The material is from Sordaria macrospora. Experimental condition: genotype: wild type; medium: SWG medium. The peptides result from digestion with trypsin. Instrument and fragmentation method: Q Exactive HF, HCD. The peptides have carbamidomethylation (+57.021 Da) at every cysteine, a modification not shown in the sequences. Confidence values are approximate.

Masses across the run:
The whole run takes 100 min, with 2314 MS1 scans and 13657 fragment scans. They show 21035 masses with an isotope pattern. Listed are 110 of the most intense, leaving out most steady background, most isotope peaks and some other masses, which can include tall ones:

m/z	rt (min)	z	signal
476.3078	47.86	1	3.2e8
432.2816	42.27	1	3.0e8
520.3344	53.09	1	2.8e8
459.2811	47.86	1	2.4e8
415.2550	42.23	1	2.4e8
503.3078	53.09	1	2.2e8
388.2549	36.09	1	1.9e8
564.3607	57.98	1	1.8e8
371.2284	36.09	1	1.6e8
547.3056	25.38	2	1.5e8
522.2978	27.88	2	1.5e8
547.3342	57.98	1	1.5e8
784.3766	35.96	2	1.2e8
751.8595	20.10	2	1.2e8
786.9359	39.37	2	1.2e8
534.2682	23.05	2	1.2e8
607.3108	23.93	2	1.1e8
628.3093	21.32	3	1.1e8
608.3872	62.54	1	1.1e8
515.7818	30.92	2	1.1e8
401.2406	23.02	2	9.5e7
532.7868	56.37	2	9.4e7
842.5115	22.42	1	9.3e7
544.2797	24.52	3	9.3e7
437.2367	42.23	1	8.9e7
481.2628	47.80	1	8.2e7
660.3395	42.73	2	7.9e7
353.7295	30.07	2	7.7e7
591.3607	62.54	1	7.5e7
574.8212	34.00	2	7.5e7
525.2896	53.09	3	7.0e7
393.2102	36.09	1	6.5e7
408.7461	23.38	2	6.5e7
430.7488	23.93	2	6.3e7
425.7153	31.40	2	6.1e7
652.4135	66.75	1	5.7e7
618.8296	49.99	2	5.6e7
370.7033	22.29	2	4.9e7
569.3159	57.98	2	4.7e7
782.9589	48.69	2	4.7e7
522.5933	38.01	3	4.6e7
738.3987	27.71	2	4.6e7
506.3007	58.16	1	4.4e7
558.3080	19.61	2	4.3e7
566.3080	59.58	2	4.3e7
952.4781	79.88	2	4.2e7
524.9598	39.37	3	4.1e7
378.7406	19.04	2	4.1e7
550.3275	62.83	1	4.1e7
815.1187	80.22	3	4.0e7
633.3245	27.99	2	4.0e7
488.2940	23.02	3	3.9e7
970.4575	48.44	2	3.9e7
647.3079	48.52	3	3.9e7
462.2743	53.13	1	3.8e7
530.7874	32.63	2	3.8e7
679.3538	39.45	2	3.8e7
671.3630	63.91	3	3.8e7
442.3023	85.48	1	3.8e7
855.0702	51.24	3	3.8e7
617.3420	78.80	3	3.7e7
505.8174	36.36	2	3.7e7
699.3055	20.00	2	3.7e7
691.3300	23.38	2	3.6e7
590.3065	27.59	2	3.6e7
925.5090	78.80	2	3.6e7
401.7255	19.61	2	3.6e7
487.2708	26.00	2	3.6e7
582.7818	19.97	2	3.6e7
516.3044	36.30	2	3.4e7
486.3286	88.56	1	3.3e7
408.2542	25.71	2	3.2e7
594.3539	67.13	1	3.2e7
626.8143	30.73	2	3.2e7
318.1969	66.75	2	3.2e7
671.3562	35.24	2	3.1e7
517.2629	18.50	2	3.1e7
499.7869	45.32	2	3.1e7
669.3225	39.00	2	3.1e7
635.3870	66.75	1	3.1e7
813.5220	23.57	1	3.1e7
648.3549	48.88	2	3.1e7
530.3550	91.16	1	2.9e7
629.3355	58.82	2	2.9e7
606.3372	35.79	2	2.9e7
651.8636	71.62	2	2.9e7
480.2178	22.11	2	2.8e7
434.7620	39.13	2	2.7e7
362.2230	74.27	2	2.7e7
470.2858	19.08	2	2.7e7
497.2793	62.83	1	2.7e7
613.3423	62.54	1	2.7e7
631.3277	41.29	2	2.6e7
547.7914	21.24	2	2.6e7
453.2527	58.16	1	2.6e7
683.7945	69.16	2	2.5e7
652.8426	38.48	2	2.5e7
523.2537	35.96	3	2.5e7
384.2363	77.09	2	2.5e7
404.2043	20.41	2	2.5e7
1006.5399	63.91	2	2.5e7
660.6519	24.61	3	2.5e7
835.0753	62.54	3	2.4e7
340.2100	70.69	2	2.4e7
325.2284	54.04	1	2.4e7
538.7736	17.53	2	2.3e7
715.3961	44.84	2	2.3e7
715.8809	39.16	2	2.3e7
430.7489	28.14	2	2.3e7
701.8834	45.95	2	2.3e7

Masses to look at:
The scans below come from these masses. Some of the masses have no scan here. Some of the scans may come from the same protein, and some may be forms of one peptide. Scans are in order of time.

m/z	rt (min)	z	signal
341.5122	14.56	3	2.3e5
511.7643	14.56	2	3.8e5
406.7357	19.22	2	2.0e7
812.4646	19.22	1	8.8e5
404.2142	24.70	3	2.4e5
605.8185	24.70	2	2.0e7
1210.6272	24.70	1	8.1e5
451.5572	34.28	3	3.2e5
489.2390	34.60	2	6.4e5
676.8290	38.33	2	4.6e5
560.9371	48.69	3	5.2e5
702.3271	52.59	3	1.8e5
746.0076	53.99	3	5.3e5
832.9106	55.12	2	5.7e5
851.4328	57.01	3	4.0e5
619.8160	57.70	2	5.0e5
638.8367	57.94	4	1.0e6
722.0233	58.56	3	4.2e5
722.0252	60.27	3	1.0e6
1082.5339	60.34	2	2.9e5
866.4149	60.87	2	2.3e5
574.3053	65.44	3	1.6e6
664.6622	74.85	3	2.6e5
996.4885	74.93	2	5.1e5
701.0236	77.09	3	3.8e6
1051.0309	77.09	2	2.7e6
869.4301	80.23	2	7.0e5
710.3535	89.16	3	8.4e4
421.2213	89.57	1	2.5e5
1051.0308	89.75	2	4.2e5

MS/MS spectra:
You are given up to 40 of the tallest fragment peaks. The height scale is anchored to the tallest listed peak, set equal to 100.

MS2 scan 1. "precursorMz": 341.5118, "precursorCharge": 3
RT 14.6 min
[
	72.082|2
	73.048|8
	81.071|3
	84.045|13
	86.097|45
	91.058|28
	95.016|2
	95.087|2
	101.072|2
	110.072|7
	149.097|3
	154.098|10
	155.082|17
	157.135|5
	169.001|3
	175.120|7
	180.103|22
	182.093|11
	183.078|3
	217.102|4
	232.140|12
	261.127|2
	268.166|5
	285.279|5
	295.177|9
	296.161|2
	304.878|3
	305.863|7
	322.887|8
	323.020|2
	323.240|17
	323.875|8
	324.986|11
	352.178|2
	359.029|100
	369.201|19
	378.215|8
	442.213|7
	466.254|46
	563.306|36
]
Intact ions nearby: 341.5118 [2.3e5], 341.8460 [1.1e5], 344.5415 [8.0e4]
Fragment assignments: 175.120 [y1]; 232.140 [y2]; 369.201 [y3]; 466.254 [y4]; 563.306 [y5]; 352.178 [y3-17]; 182.093 [b2-18]; 183.078 [b2-17]; 295.177 [b3-18]; 296.161 [b3-17]; 442.213 [b4-18]; 101.072 [a1]; 261.127 [internal IM(+15.99)]; 84.045 [Q-17 immonium]; 86.097 [L/I immonium]; 110.072 [H immonium]
What it could be:
#1 QAIM(+15.99)PPHGR, confident
Source protein: Serine hydroxymethyltransferase (SMACR_03713, A0A8S9A4H1)

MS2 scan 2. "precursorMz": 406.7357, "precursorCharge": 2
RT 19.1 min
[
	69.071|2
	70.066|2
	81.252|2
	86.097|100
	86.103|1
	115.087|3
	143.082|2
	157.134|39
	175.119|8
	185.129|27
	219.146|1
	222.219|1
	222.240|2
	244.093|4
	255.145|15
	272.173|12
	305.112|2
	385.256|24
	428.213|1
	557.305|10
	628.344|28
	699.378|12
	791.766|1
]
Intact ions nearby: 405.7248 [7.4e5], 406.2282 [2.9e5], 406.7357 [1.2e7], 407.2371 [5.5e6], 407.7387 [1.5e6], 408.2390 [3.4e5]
Fragment assignments: 175.119 [y1]; 272.173 [y2]; 385.256 [y3]; 557.305 [y5]; 628.344 [y6]; 699.378 [y7]; 185.129 [b2]; 428.213 [b5]; 255.145 [y2-17]; 157.134 [a2]; 115.087 [internal AA-28]; 143.082 [internal AA]; 244.093 [internal AGD]; 70.066 [P immonium]; 86.097 [L/I immonium]
What it could be:
#1 IAAGDIPR, confident
Source protein: Serine hydroxymethyltransferase (SMACR_03713, A0A8S9A4H1)

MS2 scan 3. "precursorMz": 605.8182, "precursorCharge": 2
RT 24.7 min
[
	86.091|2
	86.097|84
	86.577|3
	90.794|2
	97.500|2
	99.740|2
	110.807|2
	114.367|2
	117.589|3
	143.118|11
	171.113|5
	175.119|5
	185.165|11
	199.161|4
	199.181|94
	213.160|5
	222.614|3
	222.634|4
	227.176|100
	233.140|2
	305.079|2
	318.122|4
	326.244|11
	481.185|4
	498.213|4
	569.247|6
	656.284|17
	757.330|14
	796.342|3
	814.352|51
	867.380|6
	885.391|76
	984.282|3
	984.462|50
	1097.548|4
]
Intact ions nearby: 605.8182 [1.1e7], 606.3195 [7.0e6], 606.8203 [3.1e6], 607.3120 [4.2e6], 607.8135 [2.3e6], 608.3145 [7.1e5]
Fragment assignments: 175.119 [y1]; 498.213 [y3]; 569.247 [y4]; 656.284 [y5]; 757.330 [y6]; 814.352 [y7]; 885.391 [y8]; 984.462 [y9]; 1097.548 [y10]; 227.176 [b2]; 326.244 [b3]; 318.122 [y2-17]; 481.185 [y3-17]; 796.342 [y7-18]; 867.380 [y8-18]; 199.181 [a2]; 143.118 [internal VA-28]; 171.113 [internal VA]; 185.165 [internal LV-28]; 213.160 [internal LV]; 86.097 [L/I immonium]
What it could be:
#1 ILVAGTSAYCR, confident
Source protein: Serine hydroxymethyltransferase (SMACR_03713, A0A8S9A4H1)

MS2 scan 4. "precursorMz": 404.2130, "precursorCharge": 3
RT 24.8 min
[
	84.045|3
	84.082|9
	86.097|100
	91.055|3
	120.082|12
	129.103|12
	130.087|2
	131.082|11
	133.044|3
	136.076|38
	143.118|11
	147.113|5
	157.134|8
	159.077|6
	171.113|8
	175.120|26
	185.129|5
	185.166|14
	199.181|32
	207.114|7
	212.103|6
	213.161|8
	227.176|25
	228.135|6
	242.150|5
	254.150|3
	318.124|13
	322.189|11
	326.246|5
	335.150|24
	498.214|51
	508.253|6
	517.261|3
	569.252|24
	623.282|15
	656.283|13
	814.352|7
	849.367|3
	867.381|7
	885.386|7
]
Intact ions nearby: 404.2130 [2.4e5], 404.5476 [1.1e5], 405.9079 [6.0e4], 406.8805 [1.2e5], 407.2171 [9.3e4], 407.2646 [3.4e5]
The same neutral mass as scan 3, in a different charge state and at about the same time. Recurring here: that scan's b2, b3, y1, y3, y4, y5, y7 and y8.
Fragment assignments: 175.120 [y1]; 335.150 [y2]; 498.214 [y3]; 569.252 [y4]; 656.283 [y5]; 814.352 [y7]; 885.386 [y8]; 227.176 [b2]; 326.246 [b3]; 318.124 [y2-17]; 867.381 [y8-18]; 199.181 [a2]; 131.082 [internal GT-28]; 143.118 [internal VA-28]; 159.077 [internal GT]; 171.113 [internal VA]; 185.166 [internal LV-28]; 213.161 [internal LV]; 228.135 [internal VAG]; 86.097 [L/I immonium]; 133.044 [C(cam) immonium]; 136.076 [Y immonium]
What it could be:
#1 ILVAGTSAYCR, confident
Source protein: Serine hydroxymethyltransferase (SMACR_03713, A0A8S9A4H1)

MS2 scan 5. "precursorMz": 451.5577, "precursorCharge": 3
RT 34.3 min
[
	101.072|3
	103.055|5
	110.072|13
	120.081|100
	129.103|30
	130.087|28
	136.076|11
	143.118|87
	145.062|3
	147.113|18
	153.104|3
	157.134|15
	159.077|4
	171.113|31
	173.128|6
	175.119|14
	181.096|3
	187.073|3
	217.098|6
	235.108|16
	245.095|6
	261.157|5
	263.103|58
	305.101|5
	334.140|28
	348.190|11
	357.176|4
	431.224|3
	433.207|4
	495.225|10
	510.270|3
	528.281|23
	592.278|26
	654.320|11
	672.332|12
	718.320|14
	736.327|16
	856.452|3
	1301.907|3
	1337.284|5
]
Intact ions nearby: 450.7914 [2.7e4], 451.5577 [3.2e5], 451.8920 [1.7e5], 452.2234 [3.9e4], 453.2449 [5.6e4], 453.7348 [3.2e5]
Fragment assignments: 147.113 [y1]; 261.157 [y2]; 348.190 [y3]; 495.225 [y4]; 592.278 [y5]; 736.327 [y7]; 171.113 [b2]; 433.207 [b4]; 129.103 [y1-18]; 130.087 [y1-17]; 431.224 [y4-64]; 528.281 [y5-64]; 672.332 [y7-64]; 718.320 [y7-18]; 856.452 [y9-64]; 153.104 [b2-18]; 143.118 [a2]; 145.062 [internal GS]; 159.077 [internal DA-28]; 187.073 [internal DA]; 235.108 [internal FD-28]; 245.095 [internal PM(+15.99)]; 263.103 [internal FD]; 334.140 [internal FDA]; 357.176 [internal DALG]; 120.081 [F immonium]
What it could be:
#1 AVFDALGSPM(+15.99)SNK, confident
Source protein: Serine hydroxymethyltransferase (SMACR_03713, A0A8S9A4H1)

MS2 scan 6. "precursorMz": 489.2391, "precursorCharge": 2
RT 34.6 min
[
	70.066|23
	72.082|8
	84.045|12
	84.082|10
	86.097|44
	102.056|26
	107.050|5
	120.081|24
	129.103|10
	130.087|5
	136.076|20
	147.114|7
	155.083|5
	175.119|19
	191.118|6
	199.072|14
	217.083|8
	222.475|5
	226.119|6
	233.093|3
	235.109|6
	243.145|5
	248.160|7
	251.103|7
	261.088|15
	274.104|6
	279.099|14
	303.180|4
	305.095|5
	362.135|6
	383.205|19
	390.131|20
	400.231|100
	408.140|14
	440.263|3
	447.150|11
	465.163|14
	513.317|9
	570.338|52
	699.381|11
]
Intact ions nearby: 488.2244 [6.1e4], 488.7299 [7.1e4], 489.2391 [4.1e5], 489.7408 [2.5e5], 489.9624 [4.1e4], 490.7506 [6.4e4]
Fragment assignments: 175.119 [y1]; 303.180 [y3]; 400.231 [y4]; 513.317 [y5]; 570.338 [y6]; 699.381 [y7]; 279.099 [b2]; 408.140 [b3]; 465.163 [b4]; 383.205 [y4-17]; 261.088 [b2-18]; 390.131 [b3-18]; 447.150 [b4-18]; 251.103 [a2]; 155.083 [internal PG]; 199.072 [internal SE-18]; 217.083 [internal SE]; 226.119 [internal PGA]; 274.104 [internal SEG]; 70.066 [P immonium]; 84.045 [E-18 immonium]; 86.097 [L/I immonium]; 102.056 [E immonium]; 136.076 [Y immonium]
What it could be:
#1 (+27.99)-YSEGLPGAR, fairly confident
Source protein: Serine hydroxymethyltransferase (SMACR_03713, A0A8S9A4H1)

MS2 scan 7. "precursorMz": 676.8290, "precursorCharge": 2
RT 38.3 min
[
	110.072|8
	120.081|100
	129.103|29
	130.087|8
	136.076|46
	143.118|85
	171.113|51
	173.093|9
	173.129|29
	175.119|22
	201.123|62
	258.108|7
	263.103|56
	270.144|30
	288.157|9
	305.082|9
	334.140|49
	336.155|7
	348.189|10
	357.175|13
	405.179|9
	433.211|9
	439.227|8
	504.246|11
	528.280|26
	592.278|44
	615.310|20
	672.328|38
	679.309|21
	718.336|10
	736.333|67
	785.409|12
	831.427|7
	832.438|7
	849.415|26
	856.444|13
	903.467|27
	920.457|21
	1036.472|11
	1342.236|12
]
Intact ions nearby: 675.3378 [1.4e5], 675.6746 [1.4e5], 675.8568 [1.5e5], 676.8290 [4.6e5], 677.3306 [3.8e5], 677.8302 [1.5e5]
The same neutral mass as scan 5, at another charge, but 4 min later. Recurring here: scan 5's b2, b4, y3, y5 and y7.
Fragment assignments: 348.189 [y3]; 592.278 [y5]; 679.309 [y6]; 736.333 [y7]; 849.415 [y8]; 920.457 [y9]; 171.113 [b2]; 433.211 [b4]; 504.246 [b5]; 129.103 [y1-18]; 130.087 [y1-17]; 528.280 [y5-64]; 615.310 [y6-64]; 143.118 [a2]; 263.103 [internal FD]; 334.140 [internal FDA]; 357.175 [internal DALG]; 120.081 [F immonium]
What it could be:
#1 AVFDALGSPM(+15.99)SNK, confident
Source protein: Serine hydroxymethyltransferase (SMACR_03713, A0A8S9A4H1)

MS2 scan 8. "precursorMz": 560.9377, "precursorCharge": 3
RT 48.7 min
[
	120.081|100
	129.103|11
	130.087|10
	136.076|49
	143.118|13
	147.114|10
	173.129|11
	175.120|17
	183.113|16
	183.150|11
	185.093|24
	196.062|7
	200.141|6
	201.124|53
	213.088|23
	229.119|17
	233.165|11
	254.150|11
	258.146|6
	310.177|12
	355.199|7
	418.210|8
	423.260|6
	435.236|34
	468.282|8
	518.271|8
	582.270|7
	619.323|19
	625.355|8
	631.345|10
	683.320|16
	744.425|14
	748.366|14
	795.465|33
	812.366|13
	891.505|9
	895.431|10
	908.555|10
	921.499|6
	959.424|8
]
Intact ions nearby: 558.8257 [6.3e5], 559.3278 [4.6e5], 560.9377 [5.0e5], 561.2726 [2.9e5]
Fragment assignments: 175.120 [y1]; 435.236 [y3]; 582.270 [y4]; 683.320 [y5]; 812.366 [y6]; 959.424 [y7]; 201.124 [b2]; 418.210 [y3-17]; 518.271 [y4-64]; 619.323 [y5-64]; 748.366 [y6-64]; 895.431 [y7-64]; 183.113 [b2-18]; 254.150 [b3-18]; 173.129 [a2]; 258.146 [internal SAV]; 120.081 [F immonium]; 136.076 [Y immonium]
What it could be:
#1 ISAVSTYFETM(+15.99)PYR, confident
Source protein: Serine hydroxymethyltransferase (SMACR_03713, A0A8S9A4H1)

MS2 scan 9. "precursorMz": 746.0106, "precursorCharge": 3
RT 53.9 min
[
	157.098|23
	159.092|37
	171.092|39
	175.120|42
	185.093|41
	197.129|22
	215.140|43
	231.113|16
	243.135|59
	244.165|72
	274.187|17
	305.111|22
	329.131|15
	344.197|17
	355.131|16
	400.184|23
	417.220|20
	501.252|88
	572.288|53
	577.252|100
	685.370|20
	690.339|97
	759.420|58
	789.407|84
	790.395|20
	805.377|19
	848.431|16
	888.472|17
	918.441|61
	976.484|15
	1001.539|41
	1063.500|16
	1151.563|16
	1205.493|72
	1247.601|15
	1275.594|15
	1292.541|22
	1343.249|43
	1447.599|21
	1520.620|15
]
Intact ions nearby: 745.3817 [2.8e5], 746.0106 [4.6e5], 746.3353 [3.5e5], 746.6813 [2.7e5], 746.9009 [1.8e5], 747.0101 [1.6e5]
Fragment assignments: 175.120 [y1]; 417.220 [y3]; 577.252 [y4]; 690.339 [y5]; 789.407 [y6]; 918.441 [y7]; 1275.594 [y10]; 355.131 [b2]; 1205.493 [b10]; 1447.599 [b12]; 572.288 [y9-17^2]; 215.140 [internal EI-28]; 243.135 [internal EI]; 501.252 [internal VLCQ]
What it could be:
#1 (+27.99)-YYGGNQHIDEIEVLCQNR, fairly confident
Source protein: Serine hydroxymethyltransferase (SMACR_03713, A0A8S9A4H1)

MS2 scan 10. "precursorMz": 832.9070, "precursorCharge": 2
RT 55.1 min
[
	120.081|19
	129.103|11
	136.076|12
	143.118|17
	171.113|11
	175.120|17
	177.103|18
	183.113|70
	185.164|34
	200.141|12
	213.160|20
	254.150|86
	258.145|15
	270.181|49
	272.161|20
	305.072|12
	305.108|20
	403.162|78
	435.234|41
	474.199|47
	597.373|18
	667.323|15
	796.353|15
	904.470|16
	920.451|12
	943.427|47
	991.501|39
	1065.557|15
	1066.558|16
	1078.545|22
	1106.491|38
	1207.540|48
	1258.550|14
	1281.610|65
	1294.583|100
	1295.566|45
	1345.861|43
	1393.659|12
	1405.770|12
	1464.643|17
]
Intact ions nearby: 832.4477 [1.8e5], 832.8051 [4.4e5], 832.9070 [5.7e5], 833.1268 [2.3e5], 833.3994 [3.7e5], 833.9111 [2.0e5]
Compared with scan 8, this peptide measures about 15.99 Da lighter. Shared peaks include that scan's y1 and y3. Shifted by that mass: that scan's y5 to 667.323, y7 to 943.427.
Fragment assignments: 175.120 [y1]; 435.234 [y3]; 667.323 [y5]; 796.353 [y6]; 943.427 [y7]; 1106.491 [y8]; 1207.540 [y9]; 1294.583 [y10]; 1393.659 [y11]; 272.161 [b3]; 183.113 [b2-18]; 254.150 [b3-18]; 143.118 [internal AV-28]; 171.113 [internal AV]; 258.145 [internal SAV]; 120.081 [F immonium]; 136.076 [Y immonium]
What it could be:
#1 ISAVSTYFETMPYR, confident
Source protein: Serine hydroxymethyltransferase (SMACR_03713, A0A8S9A4H1)

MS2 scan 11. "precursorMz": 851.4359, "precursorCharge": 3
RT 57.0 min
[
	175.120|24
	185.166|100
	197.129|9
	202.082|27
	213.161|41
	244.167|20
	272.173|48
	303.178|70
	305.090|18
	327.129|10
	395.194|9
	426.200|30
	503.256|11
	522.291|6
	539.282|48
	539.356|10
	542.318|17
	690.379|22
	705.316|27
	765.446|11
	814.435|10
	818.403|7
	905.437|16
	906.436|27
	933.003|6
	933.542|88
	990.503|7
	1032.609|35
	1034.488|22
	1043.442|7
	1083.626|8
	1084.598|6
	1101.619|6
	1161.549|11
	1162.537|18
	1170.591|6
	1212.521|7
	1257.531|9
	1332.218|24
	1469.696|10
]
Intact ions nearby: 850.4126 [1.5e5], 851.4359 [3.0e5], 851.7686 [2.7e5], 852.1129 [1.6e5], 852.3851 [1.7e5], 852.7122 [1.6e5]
Fragment assignments: 175.120 [y1]; 303.178 [y3]; 814.435 [y8]; 1083.626 [y10]; 542.318 [y10^2]; 933.003 [y17^2]; 990.503 [y18^2]; 1170.591 [y22^2]; 213.161 [b2]; 1043.442 [b10]; 1469.696 [b14]; 185.166 [a2]
What it could be:
#1 LVSDGTDSHMVLVDLRPLSVDGAR, fairly confident
Source protein: Serine hydroxymethyltransferase (SMACR_03713, A0A8S9A4H1)

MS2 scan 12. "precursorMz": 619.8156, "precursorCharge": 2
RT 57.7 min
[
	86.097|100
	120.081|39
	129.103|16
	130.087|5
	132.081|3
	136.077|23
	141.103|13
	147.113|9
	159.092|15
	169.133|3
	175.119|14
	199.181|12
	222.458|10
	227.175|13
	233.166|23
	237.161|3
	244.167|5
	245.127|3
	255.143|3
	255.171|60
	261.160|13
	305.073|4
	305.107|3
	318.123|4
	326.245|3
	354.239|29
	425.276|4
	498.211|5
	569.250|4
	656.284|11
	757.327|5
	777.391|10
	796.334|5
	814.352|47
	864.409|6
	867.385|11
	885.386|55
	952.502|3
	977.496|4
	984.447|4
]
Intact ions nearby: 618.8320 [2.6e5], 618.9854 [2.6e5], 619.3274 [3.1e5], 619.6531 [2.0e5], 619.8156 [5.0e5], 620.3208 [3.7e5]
Relative to scan 3, this peptide measures about 27.99 Da heavier. Shared peaks include that scan's y1, y3, y4, y5, y6, y7, y8 and y9. Moved by the same mass: that scan's b2 to 255.171, b3 to 354.239.
Fragment assignments: 175.119 [y1]; 498.211 [y3]; 569.250 [y4]; 656.284 [y5]; 757.327 [y6]; 814.352 [y7]; 885.386 [y8]; 984.447 [y9]; 255.171 [b2]; 354.239 [b3]; 425.276 [b4]; 318.123 [y2-17]; 796.334 [y7-18]; 867.385 [y8-18]; 237.161 [b2-18]; 227.175 [a2]; 326.245 [a3]; 86.097 [L/I immonium]; 136.077 [Y immonium]
What it could be:
#1 (+27.99)-ILVAGTSAYCR, fairly confident
Source protein: Serine hydroxymethyltransferase (SMACR_03713, A0A8S9A4H1)

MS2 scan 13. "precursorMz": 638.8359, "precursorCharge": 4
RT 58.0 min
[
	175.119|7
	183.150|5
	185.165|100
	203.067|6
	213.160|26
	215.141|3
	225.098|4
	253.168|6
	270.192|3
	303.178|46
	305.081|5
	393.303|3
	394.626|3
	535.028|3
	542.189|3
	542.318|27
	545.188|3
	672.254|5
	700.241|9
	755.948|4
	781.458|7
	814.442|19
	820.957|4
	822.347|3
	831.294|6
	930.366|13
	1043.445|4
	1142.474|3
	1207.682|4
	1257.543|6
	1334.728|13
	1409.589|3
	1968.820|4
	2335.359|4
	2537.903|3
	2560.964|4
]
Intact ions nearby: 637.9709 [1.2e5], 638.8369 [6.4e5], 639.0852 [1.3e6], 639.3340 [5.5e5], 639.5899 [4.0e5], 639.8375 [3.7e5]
Same neutral mass as scan 11, at another charge. Shared peaks include that scan's b2, b10, y1, y3, y8 and y10^2.
Fragment assignments: 175.119 [y1]; 303.178 [y3]; 814.442 [y8]; 542.318 [y10^2]; 820.957 [y15^2]; 213.160 [b2]; 1043.445 [b10]; 185.165 [a2]; 203.067 [internal SD]; 225.098 [internal SH]; 270.192 [internal LR]
What it could be:
#1 LVSDGTDSHMVLVDLRPLSVDGAR, fairly confident
Source protein: Serine hydroxymethyltransferase (SMACR_03713, A0A8S9A4H1)

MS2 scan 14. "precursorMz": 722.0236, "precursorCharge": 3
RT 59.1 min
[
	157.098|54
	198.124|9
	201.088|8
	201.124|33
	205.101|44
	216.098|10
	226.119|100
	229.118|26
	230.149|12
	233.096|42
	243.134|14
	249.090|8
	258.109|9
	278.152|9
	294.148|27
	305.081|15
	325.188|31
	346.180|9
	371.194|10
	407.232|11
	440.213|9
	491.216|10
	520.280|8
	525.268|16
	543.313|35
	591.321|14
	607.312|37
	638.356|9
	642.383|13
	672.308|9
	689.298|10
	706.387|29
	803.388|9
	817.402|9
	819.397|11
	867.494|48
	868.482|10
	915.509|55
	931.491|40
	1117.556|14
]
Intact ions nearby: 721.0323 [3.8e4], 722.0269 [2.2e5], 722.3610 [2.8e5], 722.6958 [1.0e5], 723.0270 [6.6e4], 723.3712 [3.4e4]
Fragment assignments: 294.148 [y2]; 407.232 [y3]; 607.312 [y5]; 706.387 [y6]; 931.491 [y8]; 233.096 [b2]; 346.180 [b3]; 803.388 [b7]; 230.149 [y2-64]; 543.313 [y5-64]; 642.383 [y6-64]; 867.494 [y8-64]; 672.308 [b6-18]; 205.101 [a2]; 325.188 [internal PQV]; 371.194 [internal LEQ]; 440.213 [internal DPQV]; 525.268 [internal PQVAE]
What it could be:
#1 TMLEQSLVESDPQVAEIM(+15.99)K, fairly confident
Source protein: Serine hydroxymethyltransferase (SMACR_03713, A0A8S9A4H1)

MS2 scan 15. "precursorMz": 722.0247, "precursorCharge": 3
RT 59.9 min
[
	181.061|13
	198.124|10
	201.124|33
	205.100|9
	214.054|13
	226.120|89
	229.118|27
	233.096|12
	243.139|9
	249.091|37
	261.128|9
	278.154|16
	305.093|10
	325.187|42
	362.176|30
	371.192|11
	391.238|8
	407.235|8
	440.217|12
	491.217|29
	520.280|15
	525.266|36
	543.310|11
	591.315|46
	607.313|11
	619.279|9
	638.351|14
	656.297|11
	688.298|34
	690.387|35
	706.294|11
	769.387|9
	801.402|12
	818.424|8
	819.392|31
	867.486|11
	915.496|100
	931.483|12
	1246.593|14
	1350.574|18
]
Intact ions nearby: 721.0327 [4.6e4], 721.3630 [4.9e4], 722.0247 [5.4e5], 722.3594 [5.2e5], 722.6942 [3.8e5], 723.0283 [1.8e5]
Fragment assignments: 278.154 [y2]; 391.238 [y3]; 520.280 [y4]; 591.315 [y5]; 690.387 [y6]; 915.496 [y8]; 1246.593 [y11]; 249.091 [b2]; 362.176 [b3]; 491.217 [b4]; 619.279 [b5]; 819.392 [b7]; 261.128 [y2-17]; 688.298 [b6-18]; 198.124 [internal PQ-28]; 201.124 [internal SL]; 226.120 [internal PQ]; 229.118 [internal VE]; 325.187 [internal PQV]; 371.192 [internal LEQ]; 440.217 [internal DPQV]; 525.266 [internal PQVAE]; 638.351 [internal PQVAEI]
What it could be:
#1 TM(+15.99)LEQSLVESDPQVAEIMK, confident
Source protein: Serine hydroxymethyltransferase (SMACR_03713, A0A8S9A4H1)

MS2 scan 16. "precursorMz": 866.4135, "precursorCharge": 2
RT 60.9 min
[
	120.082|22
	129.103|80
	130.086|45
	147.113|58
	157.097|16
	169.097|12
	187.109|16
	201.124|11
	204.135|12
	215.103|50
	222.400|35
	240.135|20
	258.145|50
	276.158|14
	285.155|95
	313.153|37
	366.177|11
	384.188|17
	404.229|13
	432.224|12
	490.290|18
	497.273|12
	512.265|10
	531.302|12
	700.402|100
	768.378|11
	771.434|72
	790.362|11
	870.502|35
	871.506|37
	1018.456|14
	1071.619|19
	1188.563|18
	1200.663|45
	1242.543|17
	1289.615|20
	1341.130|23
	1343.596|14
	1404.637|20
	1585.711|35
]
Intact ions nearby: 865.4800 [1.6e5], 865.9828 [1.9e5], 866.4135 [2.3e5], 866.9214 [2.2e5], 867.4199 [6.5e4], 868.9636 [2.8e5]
Fragment assignments: 147.113 [y1]; 276.158 [y2]; 490.290 [y4]; 790.362 [y6]; 1018.456 [y8]; 1188.563 [y10]; 1289.615 [y11]; 1404.637 [y12]; 215.103 [b2]; 1242.543 [b11]; 1343.596 [b12]; 1585.711 [b14]; 129.103 [y1-18]; 130.086 [y1-17]; 258.145 [y2-18]; 187.109 [a2]
What it could be:
#1 VDIDTGIIDYDTLEK, carrying a sodium ion in place of a proton (+21.982 Da) at an undetermined site, fairly confident
Source protein: Serine hydroxymethyltransferase (SMACR_03713, A0A8S9A4H1)

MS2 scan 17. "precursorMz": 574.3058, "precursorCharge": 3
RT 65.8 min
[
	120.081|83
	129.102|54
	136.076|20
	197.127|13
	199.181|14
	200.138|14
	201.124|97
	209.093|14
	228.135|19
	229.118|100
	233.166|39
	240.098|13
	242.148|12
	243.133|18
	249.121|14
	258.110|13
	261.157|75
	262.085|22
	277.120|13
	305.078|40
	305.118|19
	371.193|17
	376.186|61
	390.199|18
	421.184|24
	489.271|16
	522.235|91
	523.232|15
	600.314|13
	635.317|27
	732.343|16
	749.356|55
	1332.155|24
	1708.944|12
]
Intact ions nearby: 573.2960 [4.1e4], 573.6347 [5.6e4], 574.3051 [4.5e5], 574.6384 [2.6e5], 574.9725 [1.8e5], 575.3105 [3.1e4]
Fragment assignments: 261.157 [y2]; 421.184 [y3]; 522.235 [y4]; 635.317 [y5]; 749.356 [y6]; 229.118 [b2]; 376.186 [b3]; 489.271 [b4]; 129.102 [y1-18]; 732.343 [y6-17]; 201.124 [a2]; 200.138 [internal IN-28]; 228.135 [internal IN]; 240.098 [internal EQ-18]; 242.148 [internal QI]; 243.133 [internal LE]; 249.121 [internal EF-28]; 258.110 [internal EQ]; 262.085 [internal TC]; 277.120 [internal EF]; 371.193 [internal LEQ]; 390.199 [internal EFL]; 120.081 [F immonium]
What it could be:
#1 VEFLLEQINITCNK, confident
Source protein: Serine hydroxymethyltransferase (SMACR_03713, A0A8S9A4H1)

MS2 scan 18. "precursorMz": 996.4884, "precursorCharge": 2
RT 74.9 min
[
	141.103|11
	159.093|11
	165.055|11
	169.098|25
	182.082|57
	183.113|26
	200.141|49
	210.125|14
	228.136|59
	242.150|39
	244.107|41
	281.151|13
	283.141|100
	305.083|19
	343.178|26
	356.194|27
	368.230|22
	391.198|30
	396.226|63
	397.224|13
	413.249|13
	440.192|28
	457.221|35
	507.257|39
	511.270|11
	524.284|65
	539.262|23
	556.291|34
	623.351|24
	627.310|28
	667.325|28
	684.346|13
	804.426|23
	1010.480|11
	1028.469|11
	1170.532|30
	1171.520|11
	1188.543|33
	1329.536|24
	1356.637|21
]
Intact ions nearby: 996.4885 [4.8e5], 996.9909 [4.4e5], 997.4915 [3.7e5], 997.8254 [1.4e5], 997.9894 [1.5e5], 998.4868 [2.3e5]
Fragment assignments: 182.082 [y1]; 281.151 [y2]; 804.426 [y7]; 244.107 [b2]; 343.178 [b3]; 457.221 [b4]; 556.291 [b5]; 684.346 [b6]; 1188.543 [b11]; 1356.637 [b13]; 391.198 [y3-18]; 440.192 [b4-17]; 539.262 [b5-17]; 667.325 [b6-17]; 1170.532 [b11-18]; 1171.520 [b11-17]; 283.141 [internal PAN]; 356.194 [internal NLQ]; 396.226 [internal PANL]; 524.284 [internal PANLQ]; 623.351 [internal PANLQV]; 159.093 [W immonium]
What it could be:
#1 WGVNVQCLSGSPANLQVY, confident
Source protein: Serine hydroxymethyltransferase (SMACR_03713, A0A8S9A4H1)

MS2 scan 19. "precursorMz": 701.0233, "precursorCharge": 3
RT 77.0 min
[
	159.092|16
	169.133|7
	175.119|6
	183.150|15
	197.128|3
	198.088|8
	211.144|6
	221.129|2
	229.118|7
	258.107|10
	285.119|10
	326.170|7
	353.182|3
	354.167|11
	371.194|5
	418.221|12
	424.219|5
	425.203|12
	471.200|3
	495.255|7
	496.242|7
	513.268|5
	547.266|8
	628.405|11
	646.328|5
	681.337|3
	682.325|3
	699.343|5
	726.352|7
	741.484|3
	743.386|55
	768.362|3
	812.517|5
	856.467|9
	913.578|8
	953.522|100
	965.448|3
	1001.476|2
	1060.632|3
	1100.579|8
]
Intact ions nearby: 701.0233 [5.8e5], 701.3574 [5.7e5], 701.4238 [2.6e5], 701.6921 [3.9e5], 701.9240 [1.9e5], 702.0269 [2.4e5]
Fragment assignments: 175.119 [y1]; 418.221 [y3]; 547.266 [y4]; 646.328 [y5]; 743.386 [y6]; 856.467 [y7]; 953.522 [y8]; 1100.579 [y9]; 258.107 [b2]; 371.194 [b3]; 513.268 [b5]; 699.343 [b6]; 1001.476 [b9]; 726.352 [y6-17]; 353.182 [b3-18]; 354.167 [b3-17]; 424.219 [b4-18]; 425.203 [b4-17]; 495.255 [b5-18]; 496.242 [b5-17]; 681.337 [b6-18]; 682.325 [b6-17]; 768.362 [b7-18]; 169.133 [internal PV-28]; 183.150 [internal PL-28]; 197.128 [internal PV]; 211.144 [internal PL]; 229.118 [internal VE]; 326.170 [internal PVE]; 159.092 [W immonium]
What it could be:
#1 QEIAAWSNTFPLPVEGWR, confident
Source protein: Serine hydroxymethyltransferase (SMACR_03713, A0A8S9A4H1)

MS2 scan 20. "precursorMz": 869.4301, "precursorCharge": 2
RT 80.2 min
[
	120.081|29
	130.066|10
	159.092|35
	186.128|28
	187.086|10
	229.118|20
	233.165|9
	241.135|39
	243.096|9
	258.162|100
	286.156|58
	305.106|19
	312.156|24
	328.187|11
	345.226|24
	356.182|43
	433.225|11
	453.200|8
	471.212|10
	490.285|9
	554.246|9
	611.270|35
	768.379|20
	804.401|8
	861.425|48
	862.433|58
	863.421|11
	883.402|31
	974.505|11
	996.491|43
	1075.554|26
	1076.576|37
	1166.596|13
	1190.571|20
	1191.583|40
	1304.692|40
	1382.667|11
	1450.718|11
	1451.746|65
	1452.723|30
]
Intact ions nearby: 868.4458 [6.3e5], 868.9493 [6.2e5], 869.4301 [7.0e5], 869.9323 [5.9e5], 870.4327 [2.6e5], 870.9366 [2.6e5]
Fragment assignments: 490.285 [y4]; 768.379 [y6]; 883.402 [y7]; 996.491 [y8]; 1166.596 [y10]; 1382.667 [y12]; 243.096 [b2]; 356.182 [b3]; 471.212 [b4]; 453.200 [b4-18]; 554.246 [b5-18]; 611.270 [b6-18]; 328.187 [a3]
What it could be:
#1 (+27.99)-VDIDTGIIDYDTLEK, fairly confident
Source protein: Serine hydroxymethyltransferase (SMACR_03713, A0A8S9A4H1)

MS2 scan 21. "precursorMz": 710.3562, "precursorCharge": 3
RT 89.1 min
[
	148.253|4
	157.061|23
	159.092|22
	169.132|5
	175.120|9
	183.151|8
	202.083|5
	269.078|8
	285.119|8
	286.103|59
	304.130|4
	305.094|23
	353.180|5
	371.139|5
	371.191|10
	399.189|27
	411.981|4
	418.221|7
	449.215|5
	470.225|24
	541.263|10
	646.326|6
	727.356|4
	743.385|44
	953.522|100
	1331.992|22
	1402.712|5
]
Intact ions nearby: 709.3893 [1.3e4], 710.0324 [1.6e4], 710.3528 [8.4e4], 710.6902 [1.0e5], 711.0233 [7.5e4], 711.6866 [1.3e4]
Compared with scan 19, this peptide measures about 28.00 Da heavier. Recurring here: scan 19's y1, y3, y5, y6 and y8. Shifted by that mass: that scan's b2 to 286.103, b3 to 399.189, b5 to 541.263.
Fragment assignments: 175.120 [y1]; 418.221 [y3]; 646.326 [y5]; 743.385 [y6]; 953.522 [y8]; 1402.712 [y12]; 157.061 [b1]; 286.103 [b2]; 399.189 [b3]; 470.225 [b4]; 541.263 [b5]; 269.078 [b2-17]; 371.191 [a3]; 202.083 [internal SN]; 159.092 [W immonium]
What it could be:
#1 (+27.99)-QEIAAWSNTFPLPVEGWR, fairly confident
Source protein: Serine hydroxymethyltransferase (SMACR_03713, A0A8S9A4H1)

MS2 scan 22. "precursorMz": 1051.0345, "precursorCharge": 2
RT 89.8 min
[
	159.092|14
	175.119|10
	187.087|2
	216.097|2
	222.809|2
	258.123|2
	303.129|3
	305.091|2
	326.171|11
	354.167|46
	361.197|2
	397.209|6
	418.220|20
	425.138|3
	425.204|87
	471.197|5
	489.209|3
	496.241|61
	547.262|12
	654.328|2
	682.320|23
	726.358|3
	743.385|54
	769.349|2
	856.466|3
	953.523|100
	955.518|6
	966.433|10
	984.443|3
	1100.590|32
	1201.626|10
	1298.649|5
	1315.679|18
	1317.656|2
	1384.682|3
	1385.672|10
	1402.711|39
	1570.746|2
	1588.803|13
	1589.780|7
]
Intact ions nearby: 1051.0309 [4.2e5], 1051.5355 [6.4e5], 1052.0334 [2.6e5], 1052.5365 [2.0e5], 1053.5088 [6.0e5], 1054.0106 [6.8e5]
The same neutral mass as scan 19, at another charge, but 13 min later. Shared peaks include that scan's y1, y3, y4, y6, y7, y8 and y9.
Fragment assignments: 175.119 [y1]; 361.197 [y2]; 418.220 [y3]; 547.262 [y4]; 743.385 [y6]; 856.466 [y7]; 953.523 [y8]; 1100.590 [y9]; 1201.626 [y10]; 1315.679 [y11]; 1402.711 [y12]; 1588.803 [y13]; 726.358 [y6-17]; 1298.649 [y11-17]; 1385.672 [y12-17]; 354.167 [b3-17]; 425.204 [b4-17]; 496.241 [b5-17]; 682.320 [b6-17]; 769.349 [b7-17]; 984.443 [b9-17]; 216.097 [internal NT]; 258.123 [internal AW]; 303.129 [internal SNT]; 326.171 [internal PVE]; 489.209 [internal WSNT]; 159.092 [W immonium]
What it could be:
#1 QEIAAWSNTFPLPVEGWR, confident
Source protein: Serine hydroxymethyltransferase (SMACR_03713, A0A8S9A4H1)

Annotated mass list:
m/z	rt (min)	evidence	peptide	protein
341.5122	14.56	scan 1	QAIM(+15.99)PPHGR	Serine hydroxymethyltransferase (A0A8S9A4H1)
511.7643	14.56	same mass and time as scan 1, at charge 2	QAIM(+15.99)PPHGR	Serine hydroxymethyltransferase (A0A8S9A4H1)
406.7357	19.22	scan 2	IAAGDIPR	Serine hydroxymethyltransferase (A0A8S9A4H1)
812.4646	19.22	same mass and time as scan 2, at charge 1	IAAGDIPR	Serine hydroxymethyltransferase (A0A8S9A4H1)
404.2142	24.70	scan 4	ILVAGTSAYCR	Serine hydroxymethyltransferase (A0A8S9A4H1)
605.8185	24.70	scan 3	ILVAGTSAYCR	Serine hydroxymethyltransferase (A0A8S9A4H1)
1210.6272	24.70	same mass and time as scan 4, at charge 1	ILVAGTSAYCR	Serine hydroxymethyltransferase (A0A8S9A4H1)
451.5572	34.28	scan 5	AVFDALGSPM(+15.99)SNK	Serine hydroxymethyltransferase (A0A8S9A4H1)
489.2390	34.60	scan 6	(+27.99)-YSEGLPGAR	Serine hydroxymethyltransferase (A0A8S9A4H1)
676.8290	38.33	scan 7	AVFDALGSPM(+15.99)SNK	Serine hydroxymethyltransferase (A0A8S9A4H1)
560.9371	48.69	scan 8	ISAVSTYFETM(+15.99)PYR	Serine hydroxymethyltransferase (A0A8S9A4H1)
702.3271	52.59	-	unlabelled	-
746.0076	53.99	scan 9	(+27.99)-YYGGNQHIDEIEVLCQNR	Serine hydroxymethyltransferase (A0A8S9A4H1)
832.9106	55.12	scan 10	ISAVSTYFETMPYR	Serine hydroxymethyltransferase (A0A8S9A4H1)
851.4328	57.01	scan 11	LVSDGTDSHMVLVDLRPLSVDGAR	Serine hydroxymethyltransferase (A0A8S9A4H1)
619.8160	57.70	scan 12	(+27.99)-ILVAGTSAYCR	Serine hydroxymethyltransferase (A0A8S9A4H1)
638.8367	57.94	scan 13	LVSDGTDSHMVLVDLRPLSVDGAR	Serine hydroxymethyltransferase (A0A8S9A4H1)
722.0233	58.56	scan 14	TMLEQSLVESDPQVAEIM(+15.99)K	Serine hydroxymethyltransferase (A0A8S9A4H1)
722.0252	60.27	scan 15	TM(+15.99)LEQSLVESDPQVAEIMK	Serine hydroxymethyltransferase (A0A8S9A4H1)
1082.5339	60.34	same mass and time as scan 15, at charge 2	TM(+15.99)LEQSLVESDPQVAEIMK	Serine hydroxymethyltransferase (A0A8S9A4H1)
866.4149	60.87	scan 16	VDIDTGIIDYDTLEK plus a sodium ion in place of a proton (+21.982 Da), site not determined	Serine hydroxymethyltransferase (A0A8S9A4H1)
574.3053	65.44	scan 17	VEFLLEQINITCNK	Serine hydroxymethyltransferase (A0A8S9A4H1)
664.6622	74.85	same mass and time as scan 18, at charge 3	WGVNVQCLSGSPANLQVY	Serine hydroxymethyltransferase (A0A8S9A4H1)
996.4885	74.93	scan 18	WGVNVQCLSGSPANLQVY	Serine hydroxymethyltransferase (A0A8S9A4H1)
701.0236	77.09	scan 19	QEIAAWSNTFPLPVEGWR	Serine hydroxymethyltransferase (A0A8S9A4H1)
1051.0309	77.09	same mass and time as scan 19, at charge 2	QEIAAWSNTFPLPVEGWR	Serine hydroxymethyltransferase (A0A8S9A4H1)
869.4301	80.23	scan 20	(+27.99)-VDIDTGIIDYDTLEK	Serine hydroxymethyltransferase (A0A8S9A4H1)
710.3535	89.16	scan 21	(+27.99)-QEIAAWSNTFPLPVEGWR	Serine hydroxymethyltransferase (A0A8S9A4H1)
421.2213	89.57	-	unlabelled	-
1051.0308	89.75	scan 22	QEIAAWSNTFPLPVEGWR	Serine hydroxymethyltransferase (A0A8S9A4H1)

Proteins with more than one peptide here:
- Scans 1, 2, 3, 4, 5, 6, 7, 8, 9, 10, 11, 12, 13, 14, 15, 16, 17, 18, 19, 20, 21 and 22: 13 peptides of Serine hydroxymethyltransferase (SMACR_03713, A0A8S9A4H1). These scans cover residues 92-110, 132-171, 183-209, 232-260, 269-279, 421-458, 525-532 and 538-555 of its 560 residues.